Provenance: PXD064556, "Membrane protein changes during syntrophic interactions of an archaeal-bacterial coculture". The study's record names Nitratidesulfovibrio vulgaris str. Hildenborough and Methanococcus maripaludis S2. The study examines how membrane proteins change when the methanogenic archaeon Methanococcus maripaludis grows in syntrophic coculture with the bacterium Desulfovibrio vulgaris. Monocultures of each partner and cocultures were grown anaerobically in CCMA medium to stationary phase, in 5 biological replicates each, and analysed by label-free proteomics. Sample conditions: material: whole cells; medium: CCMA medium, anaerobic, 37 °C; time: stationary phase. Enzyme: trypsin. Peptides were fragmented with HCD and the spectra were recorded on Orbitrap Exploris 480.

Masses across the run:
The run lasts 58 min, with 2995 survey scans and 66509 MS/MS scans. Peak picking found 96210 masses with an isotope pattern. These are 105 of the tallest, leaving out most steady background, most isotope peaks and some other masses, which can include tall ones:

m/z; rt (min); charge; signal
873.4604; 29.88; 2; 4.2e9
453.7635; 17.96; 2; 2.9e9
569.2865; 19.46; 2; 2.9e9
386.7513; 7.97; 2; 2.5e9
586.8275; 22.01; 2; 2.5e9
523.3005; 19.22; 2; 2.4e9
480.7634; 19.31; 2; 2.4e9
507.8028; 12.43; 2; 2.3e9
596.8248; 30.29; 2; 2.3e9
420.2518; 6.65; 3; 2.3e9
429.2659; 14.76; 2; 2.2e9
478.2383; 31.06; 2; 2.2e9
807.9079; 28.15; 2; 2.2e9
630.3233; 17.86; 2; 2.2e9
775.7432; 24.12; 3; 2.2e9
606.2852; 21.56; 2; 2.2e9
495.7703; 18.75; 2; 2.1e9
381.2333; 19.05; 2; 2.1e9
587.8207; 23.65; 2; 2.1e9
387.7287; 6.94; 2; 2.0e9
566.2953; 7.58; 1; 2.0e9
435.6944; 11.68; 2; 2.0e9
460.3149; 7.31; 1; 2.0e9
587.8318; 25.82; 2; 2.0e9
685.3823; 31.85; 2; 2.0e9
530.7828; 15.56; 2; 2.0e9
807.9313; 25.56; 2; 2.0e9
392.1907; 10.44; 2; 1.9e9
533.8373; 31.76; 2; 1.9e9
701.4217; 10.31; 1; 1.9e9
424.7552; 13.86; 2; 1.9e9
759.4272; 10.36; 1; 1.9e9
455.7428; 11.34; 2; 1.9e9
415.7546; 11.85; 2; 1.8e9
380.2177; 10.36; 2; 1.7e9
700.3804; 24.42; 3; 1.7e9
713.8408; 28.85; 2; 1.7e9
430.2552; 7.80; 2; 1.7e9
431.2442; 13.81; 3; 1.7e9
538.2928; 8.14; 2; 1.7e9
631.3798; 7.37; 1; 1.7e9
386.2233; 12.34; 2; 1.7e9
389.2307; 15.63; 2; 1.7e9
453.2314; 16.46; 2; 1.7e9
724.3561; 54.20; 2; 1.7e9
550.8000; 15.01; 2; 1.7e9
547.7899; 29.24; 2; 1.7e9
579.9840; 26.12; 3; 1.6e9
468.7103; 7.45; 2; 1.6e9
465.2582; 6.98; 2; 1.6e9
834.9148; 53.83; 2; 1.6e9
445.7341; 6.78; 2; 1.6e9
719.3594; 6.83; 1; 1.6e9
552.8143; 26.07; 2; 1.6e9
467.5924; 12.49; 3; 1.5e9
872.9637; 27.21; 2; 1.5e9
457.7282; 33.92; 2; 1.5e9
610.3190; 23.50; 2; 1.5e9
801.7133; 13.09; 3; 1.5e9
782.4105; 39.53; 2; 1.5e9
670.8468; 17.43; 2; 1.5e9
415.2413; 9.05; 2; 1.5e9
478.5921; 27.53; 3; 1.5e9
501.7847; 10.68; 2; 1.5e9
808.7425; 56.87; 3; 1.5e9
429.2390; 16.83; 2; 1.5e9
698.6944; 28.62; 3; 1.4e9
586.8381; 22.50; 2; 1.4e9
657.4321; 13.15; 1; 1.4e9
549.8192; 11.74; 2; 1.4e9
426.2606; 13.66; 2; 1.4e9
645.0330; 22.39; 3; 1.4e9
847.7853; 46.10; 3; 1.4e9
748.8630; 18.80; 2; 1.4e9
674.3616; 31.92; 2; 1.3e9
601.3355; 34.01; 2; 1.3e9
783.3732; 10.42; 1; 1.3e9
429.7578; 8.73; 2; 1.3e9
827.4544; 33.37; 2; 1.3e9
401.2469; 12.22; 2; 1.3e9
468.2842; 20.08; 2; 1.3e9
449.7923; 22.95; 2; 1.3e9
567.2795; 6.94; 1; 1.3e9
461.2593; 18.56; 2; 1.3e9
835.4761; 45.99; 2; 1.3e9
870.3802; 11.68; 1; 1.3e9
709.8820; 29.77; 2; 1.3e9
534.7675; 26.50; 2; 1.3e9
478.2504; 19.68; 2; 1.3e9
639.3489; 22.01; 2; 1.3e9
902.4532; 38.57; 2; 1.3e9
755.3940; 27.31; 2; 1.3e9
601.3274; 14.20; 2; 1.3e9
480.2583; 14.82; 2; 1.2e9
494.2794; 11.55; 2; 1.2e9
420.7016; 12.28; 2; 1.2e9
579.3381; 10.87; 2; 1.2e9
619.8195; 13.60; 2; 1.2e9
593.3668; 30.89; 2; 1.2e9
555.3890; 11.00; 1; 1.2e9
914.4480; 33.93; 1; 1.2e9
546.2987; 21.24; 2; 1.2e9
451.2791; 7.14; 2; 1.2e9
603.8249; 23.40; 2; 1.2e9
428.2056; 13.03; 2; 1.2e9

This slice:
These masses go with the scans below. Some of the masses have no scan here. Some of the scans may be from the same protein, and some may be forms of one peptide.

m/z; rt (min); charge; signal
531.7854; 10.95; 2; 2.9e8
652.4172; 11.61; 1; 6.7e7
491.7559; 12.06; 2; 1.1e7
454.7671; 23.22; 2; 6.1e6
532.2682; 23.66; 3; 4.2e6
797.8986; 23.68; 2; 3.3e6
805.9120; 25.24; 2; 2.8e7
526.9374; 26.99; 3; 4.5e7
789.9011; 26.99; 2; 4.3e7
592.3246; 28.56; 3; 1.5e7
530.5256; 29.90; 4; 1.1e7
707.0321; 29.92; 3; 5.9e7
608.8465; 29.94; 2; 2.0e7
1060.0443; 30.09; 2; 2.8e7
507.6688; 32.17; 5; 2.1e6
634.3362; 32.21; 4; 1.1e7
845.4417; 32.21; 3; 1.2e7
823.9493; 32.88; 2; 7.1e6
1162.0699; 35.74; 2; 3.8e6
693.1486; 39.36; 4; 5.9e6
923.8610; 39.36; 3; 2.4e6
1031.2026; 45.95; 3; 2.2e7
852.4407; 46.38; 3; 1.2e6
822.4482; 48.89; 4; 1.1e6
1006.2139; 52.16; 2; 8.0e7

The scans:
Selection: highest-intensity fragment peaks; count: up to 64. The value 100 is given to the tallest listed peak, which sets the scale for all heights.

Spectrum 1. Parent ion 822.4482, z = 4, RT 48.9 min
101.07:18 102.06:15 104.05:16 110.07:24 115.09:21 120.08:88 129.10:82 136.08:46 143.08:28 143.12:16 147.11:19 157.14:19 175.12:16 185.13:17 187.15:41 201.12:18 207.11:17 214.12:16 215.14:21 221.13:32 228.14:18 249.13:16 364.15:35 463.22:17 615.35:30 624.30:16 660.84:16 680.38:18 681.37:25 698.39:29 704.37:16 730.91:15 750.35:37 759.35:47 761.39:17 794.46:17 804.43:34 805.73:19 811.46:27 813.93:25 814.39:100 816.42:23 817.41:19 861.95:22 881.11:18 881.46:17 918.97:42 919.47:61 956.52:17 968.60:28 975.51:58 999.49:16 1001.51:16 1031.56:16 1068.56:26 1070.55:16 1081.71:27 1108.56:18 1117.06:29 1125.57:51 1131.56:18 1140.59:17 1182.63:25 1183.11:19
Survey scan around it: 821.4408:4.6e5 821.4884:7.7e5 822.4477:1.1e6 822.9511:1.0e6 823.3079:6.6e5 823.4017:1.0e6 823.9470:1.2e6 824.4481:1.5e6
Putative peptide: TLGNQIAILINGELNDFGNQGIFKTPKNEK
ID confidence: fairly confident, 90%
Peak assignments: 147.11 is y1; 615.35 is y5; 730.91 is y13 2+; 804.43 is y14 2+; 861.95 is y15 2+; 918.97 is y16 2+; 975.51 is y17 2+; 1068.56 is y19 2+; 1125.57 is y20 2+; 215.14 is b2; 698.39 is b7; 811.46 is b8; 129.10 is y1-H2O; 1117.06 is y20-NH3 2+; 680.38 is b7-H2O; 681.37 is b7-NH3; 794.46 is b8-NH3; 187.15 is a2; 101.07 is imm(Q); 102.06 is imm(E); 120.08 is imm(F); 919.47 is y16 2+ isotope

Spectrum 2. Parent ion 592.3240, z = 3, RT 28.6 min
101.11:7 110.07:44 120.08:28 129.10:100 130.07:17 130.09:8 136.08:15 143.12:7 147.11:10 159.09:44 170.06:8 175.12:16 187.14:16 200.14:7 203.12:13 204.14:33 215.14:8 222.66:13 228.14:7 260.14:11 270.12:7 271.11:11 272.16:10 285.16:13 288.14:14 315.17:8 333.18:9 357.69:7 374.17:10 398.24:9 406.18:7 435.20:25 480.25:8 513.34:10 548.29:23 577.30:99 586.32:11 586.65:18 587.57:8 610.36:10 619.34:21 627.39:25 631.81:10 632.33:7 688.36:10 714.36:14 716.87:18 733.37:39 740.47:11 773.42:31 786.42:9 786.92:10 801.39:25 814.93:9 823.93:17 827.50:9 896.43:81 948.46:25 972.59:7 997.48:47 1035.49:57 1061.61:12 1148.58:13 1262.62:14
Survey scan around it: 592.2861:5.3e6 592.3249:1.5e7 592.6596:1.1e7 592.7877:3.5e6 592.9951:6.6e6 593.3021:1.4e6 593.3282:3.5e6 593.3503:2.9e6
Putative peptide: KTLGLNISFSHPFEGK
ID confidence: confident, 99%
Peak assignments: 147.11 is y1; 204.14 is y2; 333.18 is y3; 480.25 is y4; 577.30 is y5; 714.36 is y6; 357.69 is y6 2+; 801.39 is y7; 948.46 is y8; 1035.49 is y9; 1148.58 is y10; 1262.62 is y11; 631.81 is y11 2+; 688.36 is y12 2+; 716.87 is y13 2+; 773.42 is y14 2+; 823.93 is y15 2+; 513.34 is b5; 627.39 is b6; 740.47 is b7; 827.50 is b8; 1061.61 is b10; 786.42 is b14 2+; 814.93 is b15 2+; 129.10 is y1-H2O; 130.09 is y1-NH3; 315.17 is y3-H2O; 610.36 is b6-NH3; 101.11 is a1; 586.32 is prec-H2O 3+; 586.65 is prec-NH3 3+; 187.14 is TL-CO internal; 200.14 is LN-CO internal; 215.14 is TL internal; 228.14 is LN internal; 272.16 is TLG internal; 285.16 is GLN internal; 374.17 is PFE internal; 398.24 is LGLN internal; 110.07 is imm(H); 120.08 is imm(F); 786.92 is b14 2+ isotope

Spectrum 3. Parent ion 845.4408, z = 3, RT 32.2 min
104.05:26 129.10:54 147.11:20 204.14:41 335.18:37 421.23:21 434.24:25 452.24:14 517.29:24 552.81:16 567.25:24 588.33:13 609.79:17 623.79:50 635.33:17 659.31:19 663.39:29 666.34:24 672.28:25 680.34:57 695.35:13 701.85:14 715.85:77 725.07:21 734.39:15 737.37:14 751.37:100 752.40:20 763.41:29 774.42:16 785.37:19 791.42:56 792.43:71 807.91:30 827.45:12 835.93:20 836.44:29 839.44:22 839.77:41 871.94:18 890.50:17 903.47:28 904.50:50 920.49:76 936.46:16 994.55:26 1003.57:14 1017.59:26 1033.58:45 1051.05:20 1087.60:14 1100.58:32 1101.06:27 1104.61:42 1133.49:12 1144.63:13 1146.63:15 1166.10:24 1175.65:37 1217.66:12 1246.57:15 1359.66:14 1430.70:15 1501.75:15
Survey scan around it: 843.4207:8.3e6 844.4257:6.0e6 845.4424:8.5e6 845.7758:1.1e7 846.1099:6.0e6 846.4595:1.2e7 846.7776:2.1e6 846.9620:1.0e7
Putative peptide: MDDGKAERTELLAALQETKVMGK
ID confidence: confident, 99%
Peak assignments: 147.11 is y1; 204.14 is y2; 335.18 is y3; 434.24 is y4; 663.39 is y6; 792.43 is y7; 920.49 is y8; 1033.58 is y9; 517.29 is y9 2+; 1104.61 is y10; 552.81 is y10 2+; 1175.65 is y11; 588.33 is y11 2+; 994.55 is y18 2+; 725.07 is y20 3+; 1144.63 is y21 2+; 763.41 is y21 3+; 1133.49 is b10; 567.25 is b10 2+; 1246.57 is b11; 623.79 is b11 2+; 1359.66 is b12; 680.34 is b12 2+; 1430.70 is b13; 715.85 is b13 2+; 1501.75 is b14; 751.37 is b14 2+; 807.91 is b15 2+; 871.94 is b16 2+; 936.46 is b17 2+; 1051.05 is b19 2+; 1100.58 is b20 2+; 1166.10 is b21 2+; 129.10 is y1-H2O; 774.42 is y7-H2O; 903.47 is y8-NH3; 452.24 is y8-NH3 2+; 839.44 is prec-H2O 3+; 839.77 is prec-NH3 3+; 104.05 is imm(M)

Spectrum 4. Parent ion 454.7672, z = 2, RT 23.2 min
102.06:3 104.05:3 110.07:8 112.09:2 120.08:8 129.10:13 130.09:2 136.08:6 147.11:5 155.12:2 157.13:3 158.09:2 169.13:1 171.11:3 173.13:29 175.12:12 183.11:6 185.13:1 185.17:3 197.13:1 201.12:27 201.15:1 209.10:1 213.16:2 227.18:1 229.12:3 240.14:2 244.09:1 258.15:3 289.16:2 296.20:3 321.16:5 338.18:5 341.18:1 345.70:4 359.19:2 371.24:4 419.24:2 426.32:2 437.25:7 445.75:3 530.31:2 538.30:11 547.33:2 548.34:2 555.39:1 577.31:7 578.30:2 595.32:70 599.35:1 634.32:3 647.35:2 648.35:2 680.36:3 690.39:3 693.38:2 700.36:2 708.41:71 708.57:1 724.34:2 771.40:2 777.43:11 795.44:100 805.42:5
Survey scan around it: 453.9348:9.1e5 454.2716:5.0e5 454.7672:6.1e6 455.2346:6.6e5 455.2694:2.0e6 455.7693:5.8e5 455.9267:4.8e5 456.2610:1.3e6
Putative peptide: ISLGTVYR
ID confidence: confident, 99%
Peak assignments: 175.12 is y1; 338.18 is y2; 437.25 is y3; 538.30 is y4; 595.32 is y5; 708.41 is y6; 795.44 is y7; 201.12 is b2; 158.09 is y1-NH3; 321.16 is y2-NH3; 419.24 is y3-H2O; 577.31 is y5-H2O; 578.30 is y5-NH3; 289.16 is y5-H2O 2+; 690.39 is y6-H2O; 345.70 is y6-H2O 2+; 777.43 is y7-H2O; 183.11 is b2-H2O; 296.20 is b3-H2O; 173.13 is a2; 171.11 is LG internal; 240.14 is SLG-H2O internal; 258.15 is SLG internal; 112.09 is imm(R-NH3); 136.08 is imm(Y)

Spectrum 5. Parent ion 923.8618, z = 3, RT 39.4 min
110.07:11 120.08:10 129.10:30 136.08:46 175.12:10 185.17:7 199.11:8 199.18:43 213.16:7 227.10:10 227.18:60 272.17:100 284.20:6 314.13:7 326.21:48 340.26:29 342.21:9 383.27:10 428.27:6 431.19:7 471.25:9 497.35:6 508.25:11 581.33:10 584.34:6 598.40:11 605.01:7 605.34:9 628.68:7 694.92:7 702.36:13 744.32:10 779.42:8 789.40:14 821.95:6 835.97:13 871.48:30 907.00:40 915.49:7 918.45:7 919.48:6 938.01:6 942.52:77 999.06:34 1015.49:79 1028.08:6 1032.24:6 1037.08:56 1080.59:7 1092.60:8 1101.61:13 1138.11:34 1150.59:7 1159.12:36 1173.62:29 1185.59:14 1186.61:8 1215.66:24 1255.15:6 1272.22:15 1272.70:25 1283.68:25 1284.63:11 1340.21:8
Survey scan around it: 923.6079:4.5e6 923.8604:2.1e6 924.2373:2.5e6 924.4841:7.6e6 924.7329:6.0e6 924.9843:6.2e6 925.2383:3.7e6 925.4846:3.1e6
Putative peptide: ILLLDEPTSALDTNIKESVISELKK
ID confidence: fairly confident, 90%
Peak assignments: 938.01 is y17 2+; 1037.08 is y19 2+; 1101.61 is y20 2+; 1159.12 is y21 2+; 1215.66 is y22 2+; 227.18 is b2; 340.26 is b3; 129.10 is y1-H2O; 1028.08 is y19-H2O 2+; 1092.60 is y20-H2O 2+; 1150.59 is y21-NH3 2+; 199.18 is a2; 342.21 is LLD internal
Probably co-isolated: VLLFEGRPHHLGGSGLAAALYDAYGLPESPAFDPR/4 at m/z 924.23, with 175.12 is y1; 213.16 is b2; 272.17 is y2; 702.36 is y6; 789.40 is y7; 1015.49 is y9; 1185.59 is y11

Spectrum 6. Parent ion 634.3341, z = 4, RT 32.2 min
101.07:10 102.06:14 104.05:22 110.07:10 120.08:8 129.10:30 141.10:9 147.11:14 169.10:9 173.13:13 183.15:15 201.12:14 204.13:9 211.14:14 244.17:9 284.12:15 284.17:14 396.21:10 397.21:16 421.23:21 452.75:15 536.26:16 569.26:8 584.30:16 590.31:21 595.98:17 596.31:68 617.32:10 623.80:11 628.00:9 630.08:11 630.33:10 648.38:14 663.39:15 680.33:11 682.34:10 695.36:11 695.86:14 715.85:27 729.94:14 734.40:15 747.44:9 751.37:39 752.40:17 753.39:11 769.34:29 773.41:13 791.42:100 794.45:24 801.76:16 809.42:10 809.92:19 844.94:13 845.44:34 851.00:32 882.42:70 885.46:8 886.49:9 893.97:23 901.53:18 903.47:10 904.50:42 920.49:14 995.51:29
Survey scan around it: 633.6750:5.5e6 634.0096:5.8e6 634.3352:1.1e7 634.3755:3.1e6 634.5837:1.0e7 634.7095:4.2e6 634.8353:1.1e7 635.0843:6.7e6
Same neutral mass as scan 3, at another charge and at about the same time. Shared peaks include that scan's b11 2+, b12 2+, b13 2+, b14 2+, y1, y2, y6 and y8.
Putative peptide: MDDGKAERTELLAALQETKVMGK
ID confidence: fairly confident, 90%
Peak assignments: 147.11 is y1; 204.13 is y2; 663.39 is y6; 920.49 is y8; 801.76 is y22 3+; 623.80 is b11 2+; 680.33 is b12 2+; 715.85 is b13 2+; 751.37 is b14 2+; 129.10 is y1-H2O; 903.47 is y8-NH3; 630.08 is prec-NH3 4+; 845.44 is prec 3+; 101.07 is imm(Q); 102.06 is imm(E); 104.05 is imm(M); 630.33 is prec-NH3 4+ isotope

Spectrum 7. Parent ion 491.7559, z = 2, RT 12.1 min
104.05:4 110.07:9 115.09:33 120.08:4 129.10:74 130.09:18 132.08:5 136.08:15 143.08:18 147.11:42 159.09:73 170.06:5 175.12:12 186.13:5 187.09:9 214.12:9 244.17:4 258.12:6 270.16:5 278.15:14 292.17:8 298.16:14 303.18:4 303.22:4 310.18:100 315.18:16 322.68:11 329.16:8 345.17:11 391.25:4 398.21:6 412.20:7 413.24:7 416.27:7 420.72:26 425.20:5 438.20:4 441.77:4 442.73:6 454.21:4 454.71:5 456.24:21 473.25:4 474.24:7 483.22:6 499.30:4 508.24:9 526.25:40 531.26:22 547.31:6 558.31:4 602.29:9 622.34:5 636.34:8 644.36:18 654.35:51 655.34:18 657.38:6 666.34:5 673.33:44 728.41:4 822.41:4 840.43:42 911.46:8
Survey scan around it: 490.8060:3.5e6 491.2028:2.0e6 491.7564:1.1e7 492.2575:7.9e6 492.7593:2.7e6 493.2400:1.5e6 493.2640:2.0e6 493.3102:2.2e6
Putative peptide: AAWKTDYK
ID confidence: confident, 99%
Peak assignments: 147.11 is y1; 310.18 is y2; 425.20 is y3; 526.25 is y4; 654.35 is y5; 840.43 is y6; 420.72 is y6 2+; 911.46 is y7; 456.24 is y7 2+; 143.08 is b2; 329.16 is b3; 558.31 is b5; 673.33 is b6; 129.10 is y1-H2O; 130.09 is y1-NH3; 292.17 is y2-H2O; 636.34 is y5-H2O; 822.41 is y6-H2O; 412.20 is y6-NH3 2+; 115.09 is a2; 258.12 is AW internal; 315.18 is WK internal; 531.26 is WKTD internal; 136.08 is imm(Y); 159.09 is imm(W)

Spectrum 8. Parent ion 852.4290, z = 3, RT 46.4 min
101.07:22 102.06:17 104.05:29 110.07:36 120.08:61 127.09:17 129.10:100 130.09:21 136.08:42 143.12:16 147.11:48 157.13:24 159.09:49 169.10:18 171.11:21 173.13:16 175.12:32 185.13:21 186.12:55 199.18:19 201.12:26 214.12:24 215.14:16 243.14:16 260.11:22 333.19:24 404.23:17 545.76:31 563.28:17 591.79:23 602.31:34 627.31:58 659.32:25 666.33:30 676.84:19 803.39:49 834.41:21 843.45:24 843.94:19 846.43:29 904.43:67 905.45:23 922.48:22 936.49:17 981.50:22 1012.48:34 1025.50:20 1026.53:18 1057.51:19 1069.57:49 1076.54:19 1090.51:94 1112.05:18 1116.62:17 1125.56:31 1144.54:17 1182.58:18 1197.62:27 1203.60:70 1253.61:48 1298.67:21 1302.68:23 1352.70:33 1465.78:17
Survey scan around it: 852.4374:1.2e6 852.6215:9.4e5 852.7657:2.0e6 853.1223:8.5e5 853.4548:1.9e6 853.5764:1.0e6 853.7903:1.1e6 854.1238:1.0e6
Putative peptide: GPDGADKEIELGAVLWTHFDAWK
ID confidence: confident, 99%
Peak assignments: 147.11 is y1; 333.19 is y2; 404.23 is y3; 666.33 is y5; 803.39 is y6; 904.43 is y7; 1090.51 is y8; 545.76 is y8 2+; 1203.60 is y9; 602.31 is y9 2+; 1302.68 is y10; 1012.48 is b10; 1125.56 is b11; 563.28 is b11 2+; 1182.58 is b12; 591.79 is b12 2+; 1253.61 is b13; 627.31 is b13 2+; 1352.70 is b14; 676.84 is b14 2+; 1465.78 is b15; 1076.54 is b20 2+; 1112.05 is b21 2+; 129.10 is y1-H2O; 130.09 is y1-NH3; 936.49 is b18-H2O 2+; 127.09 is a2; 846.43 is prec-H2O 3+; 143.12 is LG-CO internal; 171.11 is LG internal; 215.14 is EI-CO internal; 243.14 is EI internal; 102.06 is imm(E); 110.07 is imm(H); 120.08 is imm(F); 159.09 is imm(W)

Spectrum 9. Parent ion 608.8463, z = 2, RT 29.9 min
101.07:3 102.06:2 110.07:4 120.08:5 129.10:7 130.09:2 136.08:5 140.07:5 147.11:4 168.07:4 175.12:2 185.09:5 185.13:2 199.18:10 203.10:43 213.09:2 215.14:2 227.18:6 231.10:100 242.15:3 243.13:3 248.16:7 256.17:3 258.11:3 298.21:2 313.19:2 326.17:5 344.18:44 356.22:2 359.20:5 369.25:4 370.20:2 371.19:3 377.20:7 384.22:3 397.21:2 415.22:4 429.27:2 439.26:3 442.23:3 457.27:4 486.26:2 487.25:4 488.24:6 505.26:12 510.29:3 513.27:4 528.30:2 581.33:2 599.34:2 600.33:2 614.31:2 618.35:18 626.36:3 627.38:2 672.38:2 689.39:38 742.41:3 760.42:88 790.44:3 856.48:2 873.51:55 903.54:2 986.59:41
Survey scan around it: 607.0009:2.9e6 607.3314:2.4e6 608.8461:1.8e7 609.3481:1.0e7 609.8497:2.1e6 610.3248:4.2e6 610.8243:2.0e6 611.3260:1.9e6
Putative peptide: TELLAALQETK
ID confidence: confident, 99%
Peak assignments: 147.11 is y1; 248.16 is y2; 377.20 is y3; 505.26 is y4; 618.35 is y5; 689.39 is y6; 760.42 is y7; 873.51 is y8; 986.59 is y9; 231.10 is b2; 344.18 is b3; 457.27 is b4; 528.30 is b5; 599.34 is b6; 129.10 is y1-H2O; 130.09 is y1-NH3; 487.25 is y4-H2O; 488.24 is y4-NH3; 742.41 is y7-H2O; 856.48 is y8-NH3; 213.09 is b2-H2O; 326.17 is b3-H2O; 439.26 is b4-H2O; 510.29 is b5-H2O; 581.33 is b6-H2O; 203.10 is a2; 429.27 is a4; 600.33 is prec-NH3 2+; 185.13 is LA internal; 199.18 is LL-CO internal; 215.14 is EL-CO internal; 227.18 is LL internal; 242.15 is LQ internal; 243.13 is EL internal; 256.17 is LAA internal; 258.11 is QE internal; 298.21 is LLA internal; 313.19 is ALQ internal; 356.22 is ELL internal; 369.25 is LLAA internal; 371.19 is LQE internal; 384.22 is AALQ internal; 442.23 is ALQE internal; 101.07 is imm(Q); 102.06 is imm(E)

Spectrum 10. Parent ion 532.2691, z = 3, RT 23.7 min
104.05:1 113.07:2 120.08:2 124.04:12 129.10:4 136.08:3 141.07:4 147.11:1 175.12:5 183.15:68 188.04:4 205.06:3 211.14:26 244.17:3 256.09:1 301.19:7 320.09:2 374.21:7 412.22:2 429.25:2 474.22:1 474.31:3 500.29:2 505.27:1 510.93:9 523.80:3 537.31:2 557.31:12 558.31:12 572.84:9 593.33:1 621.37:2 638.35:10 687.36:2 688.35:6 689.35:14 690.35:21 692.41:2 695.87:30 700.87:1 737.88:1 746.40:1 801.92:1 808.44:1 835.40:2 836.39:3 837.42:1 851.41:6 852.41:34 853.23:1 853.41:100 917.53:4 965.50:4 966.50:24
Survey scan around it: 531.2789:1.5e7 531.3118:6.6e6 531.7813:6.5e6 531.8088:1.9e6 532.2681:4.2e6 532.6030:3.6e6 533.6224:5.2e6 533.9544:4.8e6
Putative peptide: GM[Oxidation]DMARPQAFSVIR
ID confidence: confident, 99%
Peak assignments: 175.12 is y1; 474.31 is y4; 621.37 is y5; 692.41 is y6; 917.53 is y8; 537.31 is y9 2+; 572.84 is y10 2+; 638.35 is y11 2+; 695.87 is y12 2+; 205.06 is b2; 320.09 is b3; 141.07 is b2-CH4SO; 256.09 is b3-CH4SO; 510.93 is prec-CH4SO 3+; 104.05 is imm(M); 120.08 is imm(F)

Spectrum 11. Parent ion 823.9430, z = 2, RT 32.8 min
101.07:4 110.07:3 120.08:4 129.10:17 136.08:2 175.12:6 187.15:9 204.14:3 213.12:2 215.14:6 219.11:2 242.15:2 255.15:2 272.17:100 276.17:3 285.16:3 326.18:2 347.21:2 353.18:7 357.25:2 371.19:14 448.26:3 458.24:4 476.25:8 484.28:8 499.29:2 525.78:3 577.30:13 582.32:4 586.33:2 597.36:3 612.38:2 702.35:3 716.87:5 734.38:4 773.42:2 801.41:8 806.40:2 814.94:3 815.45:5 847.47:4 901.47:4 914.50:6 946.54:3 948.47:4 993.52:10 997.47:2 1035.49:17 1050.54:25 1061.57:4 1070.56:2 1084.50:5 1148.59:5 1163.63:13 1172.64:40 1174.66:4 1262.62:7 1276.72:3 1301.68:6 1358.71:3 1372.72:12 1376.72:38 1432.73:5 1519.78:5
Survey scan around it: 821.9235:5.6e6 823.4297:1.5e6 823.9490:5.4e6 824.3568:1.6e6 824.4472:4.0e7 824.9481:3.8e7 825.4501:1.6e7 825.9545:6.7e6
Compared with scan 2, this peptide measures about 128.08 Da lighter. The peaks in common include that scan's y2, y5, y8, y9, y10, y11, y13 2+ and y14 2+. Moved by the same mass: scan 2's b7 to 612.38 (b6 here).
Putative peptide: TLGLNISFSHPFEGK
ID confidence: fairly confident, 90%
Peak assignments: 204.14 is y2; 577.30 is y5; 948.47 is y8; 1035.49 is y9; 1148.59 is y10; 1262.62 is y11; 1432.73 is y13; 716.87 is y13 2+; 773.42 is y14 2+; 215.14 is b2; 499.29 is b5; 612.38 is b6; 1070.56 is b10; 129.10 is y1-H2O; 187.15 is a2; 814.94 is prec-H2O 2+; 110.07 is imm(H); 120.08 is imm(F)
Probably co-isolated: KFAEPEVLFLSDPR/2 at m/z 824.45, with 175.12 is y1; 272.17 is y2; 276.17 is b2; 347.21 is b3; 476.25 is b4; 702.35 is b6; 847.47 is y7; 914.50 is b8; 946.54 is y8; 1061.57 is b9; 1172.64 is y10; 1174.66 is b10; 1301.68 is y11; 1372.72 is y12; 1376.72 is b12; 1519.78 is y13

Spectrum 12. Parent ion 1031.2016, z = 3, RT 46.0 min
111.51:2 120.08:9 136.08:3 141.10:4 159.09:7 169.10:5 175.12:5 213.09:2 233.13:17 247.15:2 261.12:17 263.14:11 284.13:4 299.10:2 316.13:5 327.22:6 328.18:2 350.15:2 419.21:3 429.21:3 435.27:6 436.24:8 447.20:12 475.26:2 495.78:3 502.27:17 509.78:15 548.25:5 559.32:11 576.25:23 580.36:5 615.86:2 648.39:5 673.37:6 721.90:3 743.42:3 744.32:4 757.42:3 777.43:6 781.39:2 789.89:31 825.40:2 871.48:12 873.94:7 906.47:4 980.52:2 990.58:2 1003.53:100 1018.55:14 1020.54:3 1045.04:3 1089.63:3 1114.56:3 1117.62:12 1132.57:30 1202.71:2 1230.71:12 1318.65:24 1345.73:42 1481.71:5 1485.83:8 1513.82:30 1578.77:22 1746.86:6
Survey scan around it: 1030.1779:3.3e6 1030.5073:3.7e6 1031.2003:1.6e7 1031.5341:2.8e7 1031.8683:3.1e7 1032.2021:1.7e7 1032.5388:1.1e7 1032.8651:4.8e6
Putative peptide: VARPGVYQFVLDPAPYWEPEENVFIR
ID confidence: confident, 99%
Peak assignments: 175.12 is y1; 435.27 is y3; 648.39 is y5; 777.43 is y6; 906.47 is y7; 1003.53 is y8; 502.27 is y8 2+; 1132.57 is y9; 1318.65 is y10; 1481.71 is y11; 1578.77 is y12; 789.89 is y12 2+; 825.40 is y13 2+; 1746.86 is y14; 873.94 is y14 2+; 327.22 is b3; 580.36 is b6; 743.42 is b7; 871.48 is b8; 436.24 is b8 2+; 1018.55 is b9; 509.78 is b9 2+; 1117.62 is b10; 559.32 is b10 2+; 1230.71 is b11; 615.86 is b11 2+; 1345.73 is b12; 673.37 is b12 2+; 721.90 is b13 2+; 1513.82 is b14; 757.42 is b14 2+; 980.52 is b17 2+; 1045.04 is b18 2+; 1114.56 is y9-H2O; 1089.63 is a10; 1202.71 is a11; 1485.83 is a14; 141.10 is PA-CO internal; 169.10 is PA internal; 213.09 is DP internal; 233.13 is PY-CO internal; 247.15 is FV internal; 261.12 is PY internal; 263.14 is VY internal; 284.13 is DPA internal; 316.13 is WE internal; 350.15 is YW internal; 429.21 is PAPY internal; 447.20 is PYW internal; 475.26 is FVLD internal; 576.25 is PYWE internal; 120.08 is imm(F); 136.08 is imm(Y); 159.09 is imm(W)

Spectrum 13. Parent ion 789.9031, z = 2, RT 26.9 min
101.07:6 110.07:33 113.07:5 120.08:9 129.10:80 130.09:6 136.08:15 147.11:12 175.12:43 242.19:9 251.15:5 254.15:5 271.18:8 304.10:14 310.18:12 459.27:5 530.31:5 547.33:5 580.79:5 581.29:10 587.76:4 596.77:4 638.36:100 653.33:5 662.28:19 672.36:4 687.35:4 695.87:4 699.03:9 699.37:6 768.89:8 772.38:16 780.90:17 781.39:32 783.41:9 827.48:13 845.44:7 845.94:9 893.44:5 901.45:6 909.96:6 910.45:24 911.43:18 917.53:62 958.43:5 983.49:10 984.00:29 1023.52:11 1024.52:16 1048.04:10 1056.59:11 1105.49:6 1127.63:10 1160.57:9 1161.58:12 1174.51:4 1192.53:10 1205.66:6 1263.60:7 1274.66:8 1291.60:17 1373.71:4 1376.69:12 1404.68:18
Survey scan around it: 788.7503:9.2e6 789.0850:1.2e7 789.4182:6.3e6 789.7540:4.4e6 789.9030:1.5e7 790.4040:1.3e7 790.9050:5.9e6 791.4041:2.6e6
Compared with scan 10, the neutral mass is about 15.99 Da lighter. Recurring here: that scan's y1, y8, y11 2+ and y12 2+. Moved by the same mass: scan 10's b3 to 304.10.
Putative peptide: GMDMARPQAFSVIR
ID confidence: confident, 99%
Peak assignments: 175.12 is y1; 917.53 is y8; 459.27 is y8 2+; 638.36 is y11 2+; 695.87 is y12 2+; 304.10 is b3; 662.28 is b6; 958.43 is b9; 1105.49 is b10; 1192.53 is b11; 596.77 is b11 2+; 1291.60 is b12; 1404.68 is b13; 271.18 is y2-NH3; 1056.59 is y9-NH3; 1127.63 is y10-NH3; 1373.71 is y12-NH3; 687.35 is y12-NH3 2+; 1174.51 is b11-H2O; 587.76 is b11-H2O 2+; 1263.60 is a12; 1376.69 is a13; 780.90 is prec-H2O 2+; 781.39 is prec-NH3 2+; 101.07 is imm(Q); 120.08 is imm(F)

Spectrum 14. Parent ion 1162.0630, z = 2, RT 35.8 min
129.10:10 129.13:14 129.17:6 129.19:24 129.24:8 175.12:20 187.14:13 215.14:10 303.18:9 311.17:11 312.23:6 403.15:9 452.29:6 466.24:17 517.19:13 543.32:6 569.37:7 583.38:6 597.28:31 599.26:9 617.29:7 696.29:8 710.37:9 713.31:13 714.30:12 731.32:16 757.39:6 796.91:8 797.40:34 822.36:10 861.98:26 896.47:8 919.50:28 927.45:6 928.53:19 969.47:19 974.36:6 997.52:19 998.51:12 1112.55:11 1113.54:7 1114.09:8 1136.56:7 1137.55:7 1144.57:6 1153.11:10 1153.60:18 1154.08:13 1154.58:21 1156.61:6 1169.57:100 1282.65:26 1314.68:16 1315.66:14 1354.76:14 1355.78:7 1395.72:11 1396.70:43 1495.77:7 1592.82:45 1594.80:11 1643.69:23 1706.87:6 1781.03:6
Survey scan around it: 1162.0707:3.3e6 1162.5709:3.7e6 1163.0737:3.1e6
Putative peptide: TITDGENPVNIGDTVSIMYQR
ID confidence: fairly confident, 90%
Peak assignments: 175.12 is y1; 303.18 is y2; 466.24 is y3; 597.28 is y4; 710.37 is y5; 797.40 is y6; 896.47 is y7; 997.52 is y8; 1112.55 is y9; 1169.57 is y10; 1282.65 is y11; 1396.70 is y12; 1495.77 is y13; 1592.82 is y14; 796.91 is y14 2+; 1706.87 is y15; 215.14 is b2; 617.29 is b6; 731.32 is b7; 927.45 is b9; 1154.58 is b11; 599.26 is b6-H2O; 713.31 is b7-H2O; 714.30 is b7-NH3; 1136.56 is b11-H2O; 1137.55 is b11-NH3; 187.14 is a2; 403.15 is TDGE internal
Probably co-isolated: SVLADDRPDVVIDVVNAGALER/2 at m/z 1162.13, with 757.39 is b7; 928.53 is y9; 969.47 is b9; 1395.72 is b13

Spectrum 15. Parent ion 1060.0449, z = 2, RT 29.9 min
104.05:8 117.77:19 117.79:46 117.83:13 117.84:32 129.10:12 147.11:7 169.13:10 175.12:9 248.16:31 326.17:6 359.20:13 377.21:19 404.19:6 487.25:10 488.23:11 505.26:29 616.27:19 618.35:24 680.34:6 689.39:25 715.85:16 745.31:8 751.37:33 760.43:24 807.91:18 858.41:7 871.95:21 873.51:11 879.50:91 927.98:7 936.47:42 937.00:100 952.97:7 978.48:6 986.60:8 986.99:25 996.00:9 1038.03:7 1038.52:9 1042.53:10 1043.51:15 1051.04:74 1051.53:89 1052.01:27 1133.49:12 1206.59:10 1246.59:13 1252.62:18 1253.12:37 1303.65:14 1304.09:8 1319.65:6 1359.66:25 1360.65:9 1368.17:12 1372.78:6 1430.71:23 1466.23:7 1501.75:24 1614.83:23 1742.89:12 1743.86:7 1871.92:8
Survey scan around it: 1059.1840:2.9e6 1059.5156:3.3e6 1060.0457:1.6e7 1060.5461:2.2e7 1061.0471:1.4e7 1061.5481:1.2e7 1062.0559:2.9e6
Against scan 3, the neutral mass is about 415.23 Da lighter. Recurring here: that scan's b13, b13 2+, b14, b14 2+, b15 2+, b16 2+, b17 2+ and y1. Moved by the same mass: that scan's y6 to 248.16 (y2 here), y7 to 377.21 (y3 here), y8 to 505.26 (y4 here), y9 to 618.35 (y5 here), y10 to 689.39 (y6 here).
Putative peptide: MDDGKAERTELLAALQETK
ID confidence: confident, 99%
Peak assignments: 147.11 is y1; 248.16 is y2; 377.21 is y3; 505.26 is y4; 618.35 is y5; 689.39 is y6; 760.43 is y7; 873.51 is y8; 986.60 is y9; 1372.78 is y12; 879.50 is y16 2+; 937.00 is y17 2+; 1133.49 is b10; 1246.59 is b11; 1359.66 is b12; 680.34 is b12 2+; 1430.71 is b13; 715.85 is b13 2+; 1501.75 is b14; 751.37 is b14 2+; 1614.83 is b15; 807.91 is b15 2+; 1742.89 is b16; 871.95 is b16 2+; 1871.92 is b17; 936.47 is b17 2+; 986.99 is b18 2+; 129.10 is y1-H2O; 359.20 is y3-H2O; 487.25 is y4-H2O; 488.23 is y4-NH3; 978.48 is b18-NH3 2+; 1051.04 is prec-H2O 2+; 1051.53 is prec-NH3 2+; 104.05 is imm(M)
Probably co-isolated: TIQTLNELYGKIEPDNDR/2 at m/z 1060.04, with 175.12 is y1; 404.19 is y3; 616.27 is y5; 1043.51 is y9; 1206.59 is y10

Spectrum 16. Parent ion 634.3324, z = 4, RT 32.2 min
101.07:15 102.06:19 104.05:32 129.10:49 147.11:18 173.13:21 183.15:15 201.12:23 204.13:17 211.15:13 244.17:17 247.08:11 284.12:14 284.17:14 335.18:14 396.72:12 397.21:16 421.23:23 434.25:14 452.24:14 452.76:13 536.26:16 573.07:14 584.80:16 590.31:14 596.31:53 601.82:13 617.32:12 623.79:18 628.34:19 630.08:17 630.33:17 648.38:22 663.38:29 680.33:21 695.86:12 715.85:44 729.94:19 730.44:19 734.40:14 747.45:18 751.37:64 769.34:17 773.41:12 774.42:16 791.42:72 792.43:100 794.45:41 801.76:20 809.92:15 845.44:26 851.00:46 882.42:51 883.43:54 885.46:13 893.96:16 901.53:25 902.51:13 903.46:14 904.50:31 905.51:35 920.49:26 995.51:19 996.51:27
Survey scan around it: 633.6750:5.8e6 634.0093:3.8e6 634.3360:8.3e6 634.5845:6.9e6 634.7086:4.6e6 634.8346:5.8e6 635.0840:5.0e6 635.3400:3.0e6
The same neutral mass as scan 3, in a different charge state and at about the same time. Recurring here: that scan's b14 2+, y1, y2, y3, y4, y6, y7 and y8.
Putative peptide: MDDGKAERTELLAALQETKVMGK
ID confidence: confident, 99%
Peak assignments: 147.11 is y1; 204.13 is y2; 335.18 is y3; 434.25 is y4; 663.38 is y6; 792.43 is y7; 396.72 is y7 2+; 920.49 is y8; 801.76 is y22 3+; 247.08 is b2; 623.79 is b11 2+; 680.33 is b12 2+; 715.85 is b13 2+; 751.37 is b14 2+; 129.10 is y1-H2O; 774.42 is y7-H2O; 903.46 is y8-NH3; 452.24 is y8-NH3 2+; 630.08 is prec-NH3 4+; 845.44 is prec 3+; 101.07 is imm(Q); 102.06 is imm(E); 104.05 is imm(M); 630.33 is prec-NH3 4+ isotope

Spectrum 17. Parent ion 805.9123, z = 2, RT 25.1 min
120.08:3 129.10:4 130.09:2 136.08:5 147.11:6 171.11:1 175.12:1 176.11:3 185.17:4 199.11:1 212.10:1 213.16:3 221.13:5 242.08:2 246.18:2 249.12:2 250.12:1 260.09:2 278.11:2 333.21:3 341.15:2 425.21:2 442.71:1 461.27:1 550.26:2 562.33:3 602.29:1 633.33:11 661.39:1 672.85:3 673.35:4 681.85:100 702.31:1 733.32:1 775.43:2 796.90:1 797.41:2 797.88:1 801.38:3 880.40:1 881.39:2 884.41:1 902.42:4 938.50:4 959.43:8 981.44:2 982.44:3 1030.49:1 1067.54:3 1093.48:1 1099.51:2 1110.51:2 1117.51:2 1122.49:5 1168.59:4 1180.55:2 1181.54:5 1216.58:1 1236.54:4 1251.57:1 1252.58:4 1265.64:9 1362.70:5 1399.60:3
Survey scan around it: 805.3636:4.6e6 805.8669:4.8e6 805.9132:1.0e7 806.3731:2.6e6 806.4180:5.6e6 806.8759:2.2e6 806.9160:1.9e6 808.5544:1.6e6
Putative peptide: FTPPTEYNVTQSVK
ID confidence: confident, 99%
Peak assignments: 147.11 is y1; 246.18 is y2; 333.21 is y3; 461.27 is y4; 562.33 is y5; 661.39 is y6; 775.43 is y7; 938.50 is y8; 1067.54 is y9; 1168.59 is y10; 1265.64 is y11; 633.33 is y11 2+; 1362.70 is y12; 681.85 is y12 2+; 249.12 is b2; 129.10 is y1-H2O; 130.09 is y1-NH3; 672.85 is y12-H2O 2+; 221.13 is a2; 796.90 is prec-H2O 2+; 797.41 is prec-NH3 2+; 171.11 is TP-CO internal; 199.11 is TP internal; 250.12 is YN-CO internal; 278.11 is YN internal; 425.21 is PPTE internal; 702.31 is PPTEYN internal; 120.08 is imm(F); 136.08 is imm(Y); 673.35 is y12-H2O 2+ isotope

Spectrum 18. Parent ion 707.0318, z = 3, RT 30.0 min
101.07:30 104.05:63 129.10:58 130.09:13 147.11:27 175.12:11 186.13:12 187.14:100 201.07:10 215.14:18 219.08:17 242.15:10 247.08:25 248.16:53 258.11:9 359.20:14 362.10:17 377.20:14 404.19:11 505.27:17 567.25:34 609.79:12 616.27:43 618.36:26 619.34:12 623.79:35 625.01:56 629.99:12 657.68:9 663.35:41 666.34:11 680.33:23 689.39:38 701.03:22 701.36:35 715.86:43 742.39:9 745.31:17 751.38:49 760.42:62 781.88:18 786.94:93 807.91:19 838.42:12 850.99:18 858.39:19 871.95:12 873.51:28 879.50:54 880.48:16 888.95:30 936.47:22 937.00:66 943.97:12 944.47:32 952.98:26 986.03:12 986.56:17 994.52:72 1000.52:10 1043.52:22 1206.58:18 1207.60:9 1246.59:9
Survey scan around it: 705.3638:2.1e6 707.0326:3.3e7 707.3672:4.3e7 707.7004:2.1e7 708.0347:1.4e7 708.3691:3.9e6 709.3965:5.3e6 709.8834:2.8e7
Same neutral mass as scan 15, in a different charge state and at about the same time. Recurring here: scan 15's y2, y3, y4, y6, y7, y8, y16 2+ and y17 2+.
Putative peptide: MDDGKAERTELLAALQETK
ID confidence: confident, 99%
Peak assignments: 147.11 is y1; 248.16 is y2; 377.20 is y3; 505.27 is y4; 689.39 is y6; 760.42 is y7; 873.51 is y8; 786.94 is y14 2+; 850.99 is y15 2+; 879.50 is y16 2+; 937.00 is y17 2+; 625.01 is y17 3+; 994.52 is y18 2+; 663.35 is y18 3+; 247.08 is b2; 362.10 is b3; 567.25 is b10 2+; 1246.59 is b11; 623.79 is b11 2+; 680.33 is b12 2+; 715.86 is b13 2+; 751.38 is b14 2+; 807.91 is b15 2+; 871.95 is b16 2+; 936.47 is b17 2+; 129.10 is y1-H2O; 130.09 is y1-NH3; 359.20 is y3-H2O; 219.08 is a2; 701.03 is prec-H2O 3+; 701.36 is prec-NH3 3+; 186.13 is GK internal; 242.15 is LQ internal; 258.11 is QE internal; 101.07 is imm(Q); 104.05 is imm(M)

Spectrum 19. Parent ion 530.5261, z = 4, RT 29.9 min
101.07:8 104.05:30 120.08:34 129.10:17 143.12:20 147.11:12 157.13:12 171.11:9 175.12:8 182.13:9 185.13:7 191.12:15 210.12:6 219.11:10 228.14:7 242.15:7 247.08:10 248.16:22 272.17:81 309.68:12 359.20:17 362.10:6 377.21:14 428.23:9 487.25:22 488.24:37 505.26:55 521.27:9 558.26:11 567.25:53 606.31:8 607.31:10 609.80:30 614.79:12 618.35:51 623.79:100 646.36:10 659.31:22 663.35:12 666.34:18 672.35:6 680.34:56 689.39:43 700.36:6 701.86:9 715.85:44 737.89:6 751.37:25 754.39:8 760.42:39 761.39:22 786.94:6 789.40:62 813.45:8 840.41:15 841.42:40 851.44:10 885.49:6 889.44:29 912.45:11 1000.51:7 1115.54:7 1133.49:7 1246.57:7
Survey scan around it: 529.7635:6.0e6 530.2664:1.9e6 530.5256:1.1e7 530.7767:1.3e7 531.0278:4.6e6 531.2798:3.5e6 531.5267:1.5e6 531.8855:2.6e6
Same neutral mass as scan 15, in a different charge state and at about the same time. Shared peaks include scan 15's b14 2+, y1, y2, y3, y4, y5, y6 and y7.
Putative peptide: MDDGKAERTELLAALQETK
ID confidence: confident, 99%
Peak assignments: 147.11 is y1; 248.16 is y2; 377.21 is y3; 505.26 is y4; 618.35 is y5; 309.68 is y5 2+; 689.39 is y6; 760.42 is y7; 786.94 is y14 2+; 663.35 is y18 3+; 247.08 is b2; 362.10 is b3; 1133.49 is b10; 567.25 is b10 2+; 1246.57 is b11; 623.79 is b11 2+; 680.34 is b12 2+; 715.85 is b13 2+; 751.37 is b14 2+; 129.10 is y1-H2O; 359.20 is y3-H2O; 487.25 is y4-H2O; 488.24 is y4-NH3; 614.79 is b11-H2O 2+; 157.13 is LA-CO internal; 185.13 is LA internal; 242.15 is LQ internal; 101.07 is imm(Q); 104.05 is imm(M)

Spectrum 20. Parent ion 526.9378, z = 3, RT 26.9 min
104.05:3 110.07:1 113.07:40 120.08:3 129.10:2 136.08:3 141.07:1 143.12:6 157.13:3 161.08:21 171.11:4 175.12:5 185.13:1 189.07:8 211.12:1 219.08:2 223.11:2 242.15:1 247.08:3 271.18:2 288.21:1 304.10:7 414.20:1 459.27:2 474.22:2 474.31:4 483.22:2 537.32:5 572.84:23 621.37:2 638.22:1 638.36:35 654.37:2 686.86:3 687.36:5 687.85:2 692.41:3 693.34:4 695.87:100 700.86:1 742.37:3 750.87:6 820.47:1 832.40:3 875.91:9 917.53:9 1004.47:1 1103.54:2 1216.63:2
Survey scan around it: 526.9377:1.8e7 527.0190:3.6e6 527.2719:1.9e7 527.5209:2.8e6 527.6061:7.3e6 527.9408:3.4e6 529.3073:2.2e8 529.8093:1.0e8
The same neutral mass as scan 13, at another charge and at about the same time. The peaks in common include scan 13's b3, y1, y8, y8 2+, y11 2+ and y12 2+.
Putative peptide: GMDMARPQAFSVIR
ID confidence: confident, 99%
Peak assignments: 175.12 is y1; 288.21 is y2; 474.31 is y4; 621.37 is y5; 692.41 is y6; 820.47 is y7; 917.53 is y8; 459.27 is y8 2+; 537.32 is y9 2+; 572.84 is y10 2+; 638.36 is y11 2+; 695.87 is y12 2+; 189.07 is b2; 304.10 is b3; 271.18 is y2-NH3; 686.86 is y12-H2O 2+; 687.36 is y12-NH3 2+; 161.08 is a2; 219.08 is MD-CO internal; 247.08 is MD internal; 474.22 is DMAR internal; 104.05 is imm(M); 120.08 is imm(F)

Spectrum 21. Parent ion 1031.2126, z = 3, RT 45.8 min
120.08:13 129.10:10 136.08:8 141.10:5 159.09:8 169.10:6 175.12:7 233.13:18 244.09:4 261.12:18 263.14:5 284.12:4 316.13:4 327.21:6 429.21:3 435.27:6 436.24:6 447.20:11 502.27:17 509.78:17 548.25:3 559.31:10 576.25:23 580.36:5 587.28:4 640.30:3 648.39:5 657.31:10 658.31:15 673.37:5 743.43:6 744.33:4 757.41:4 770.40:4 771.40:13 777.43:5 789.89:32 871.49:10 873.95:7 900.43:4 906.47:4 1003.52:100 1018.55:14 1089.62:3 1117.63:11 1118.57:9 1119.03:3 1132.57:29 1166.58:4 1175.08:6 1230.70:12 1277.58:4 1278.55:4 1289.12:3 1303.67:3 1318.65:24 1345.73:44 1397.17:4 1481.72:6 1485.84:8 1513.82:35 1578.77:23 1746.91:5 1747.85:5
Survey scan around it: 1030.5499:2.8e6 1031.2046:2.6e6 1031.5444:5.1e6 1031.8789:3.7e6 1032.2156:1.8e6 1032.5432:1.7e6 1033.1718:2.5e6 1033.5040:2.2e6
The same precursor as scan 12 and at about the same time. Recurring here: that scan's y7, y8, y8 2+, y9, y10, y11, y12 and y12 2+.
Putative peptide: VARPGVYQFVLDPAPYWEPEENVFIR
ID confidence: fairly confident, 90%
Peak assignments: 175.12 is y1; 435.27 is y3; 648.39 is y5; 777.43 is y6; 906.47 is y7; 1003.52 is y8; 502.27 is y8 2+; 1132.57 is y9; 1318.65 is y10; 1481.72 is y11; 1578.77 is y12; 789.89 is y12 2+; 1175.08 is y19 2+; 327.21 is b3; 580.36 is b6; 743.43 is b7; 871.49 is b8; 436.24 is b8 2+; 1018.55 is b9; 509.78 is b9 2+; 1117.63 is b10; 559.31 is b10 2+; 1230.70 is b11; 1345.73 is b12; 673.37 is b12 2+; 1513.82 is b14; 757.41 is b14 2+; 1166.58 is y19-NH3 2+; 1089.62 is a10; 1485.84 is a14; 141.10 is PA-CO internal; 169.10 is PA internal; 233.13 is PY-CO internal; 244.09 is EN internal; 261.12 is PY internal; 263.14 is VY internal; 284.12 is DPA internal; 316.13 is WE internal; 429.21 is PAPY internal; 447.20 is PYW internal; 576.25 is PYWE internal; 120.08 is imm(F); 136.08 is imm(Y); 159.09 is imm(W)

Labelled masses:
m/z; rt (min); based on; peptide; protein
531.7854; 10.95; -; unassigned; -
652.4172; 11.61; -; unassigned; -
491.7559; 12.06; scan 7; AAWKTDYK; Nickel transport complex, NikM subunit, transmembrane (Q727T5)
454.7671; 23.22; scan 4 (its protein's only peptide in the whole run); ISLGTVYR; Transcriptional regulator, Fur family (Q726L2) (rests on one peptide)
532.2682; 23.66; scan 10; GM[Oxidation]DMARPQAFSVIR; Nickel transport complex, NikM subunit, transmembrane (Q727T5)
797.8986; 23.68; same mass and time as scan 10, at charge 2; GM[Oxidation]DMARPQAFSVIR; Nickel transport complex, NikM subunit, transmembrane (Q727T5)
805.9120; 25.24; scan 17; FTPPTEYNVTQSVK; Nickel transport complex, NikM subunit, transmembrane (Q727T5)
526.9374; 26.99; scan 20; GMDMARPQAFSVIR; Nickel transport complex, NikM subunit, transmembrane (Q727T5)
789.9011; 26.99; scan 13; GMDMARPQAFSVIR; Nickel transport complex, NikM subunit, transmembrane (Q727T5)
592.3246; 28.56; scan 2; KTLGLNISFSHPFEGK; Nickel transport complex, NikM subunit, transmembrane (Q727T5)
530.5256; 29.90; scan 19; MDDGKAERTELLAALQETK; Nickel transport complex, NikM subunit, transmembrane (Q727T5)
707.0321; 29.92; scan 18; MDDGKAERTELLAALQETK; Nickel transport complex, NikM subunit, transmembrane (Q727T5)
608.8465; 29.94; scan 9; TELLAALQETK; Nickel transport complex, NikM subunit, transmembrane (Q727T5)
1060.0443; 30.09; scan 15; MDDGKAERTELLAALQETK; Nickel transport complex, NikM subunit, transmembrane (Q727T5)
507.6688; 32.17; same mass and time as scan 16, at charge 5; MDDGKAERTELLAALQETKVMGK; Nickel transport complex, NikM subunit, transmembrane (Q727T5)
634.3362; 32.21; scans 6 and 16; MDDGKAERTELLAALQETKVMGK; Nickel transport complex, NikM subunit, transmembrane (Q727T5)
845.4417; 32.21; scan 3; MDDGKAERTELLAALQETKVMGK; Nickel transport complex, NikM subunit, transmembrane (Q727T5)
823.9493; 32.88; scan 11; TLGLNISFSHPFEGK; Nickel transport complex, NikM subunit, transmembrane (Q727T5)
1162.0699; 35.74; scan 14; TITDGENPVNIGDTVSIMYQR; Molybdate/tungstate import ATP-binding protein WtpC (Q6LX35)
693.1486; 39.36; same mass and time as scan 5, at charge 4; ILLLDEPTSALDTNIKESVISELKK; Molybdate/tungstate import ATP-binding protein WtpC (Q6LX35)
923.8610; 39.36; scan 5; ILLLDEPTSALDTNIKESVISELKK; Molybdate/tungstate import ATP-binding protein WtpC (Q6LX35)
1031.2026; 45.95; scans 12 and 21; VARPGVYQFVLDPAPYWEPEENVFIR; Nickel transport complex, NikM subunit, transmembrane (Q727T5)
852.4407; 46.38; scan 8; GPDGADKEIELGAVLWTHFDAWK; Nickel transport complex, NikM subunit, transmembrane (Q727T5)
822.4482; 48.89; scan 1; TLGNQIAILINGELNDFGNQGIFKTPKNEK; Molybdate/tungstate import ATP-binding protein WtpC (Q6LX35)
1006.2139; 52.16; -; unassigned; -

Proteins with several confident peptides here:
- Scans 1, 5 and 14: 3 peptides of Molybdate/tungstate import ATP-binding protein WtpC (MMP1518, Q6LX35, Methanococcus maripaludis). These scans cover residues 150-174, 193-222 and 287-307 of its 312 residues.
- Scans 2, 3, 6, 7, 8, 9, 10, 11, 12, 13, 15, 16, 17, 18, 19, 20 and 21: 10 peptides of Nickel transport complex, NikM subunit, transmembrane (DVU_2769, Q727T5, Nitratidesulfovibrio vulgaris). These scans cover residues 38-124, 191-204 and 235-257 of its 260 residues.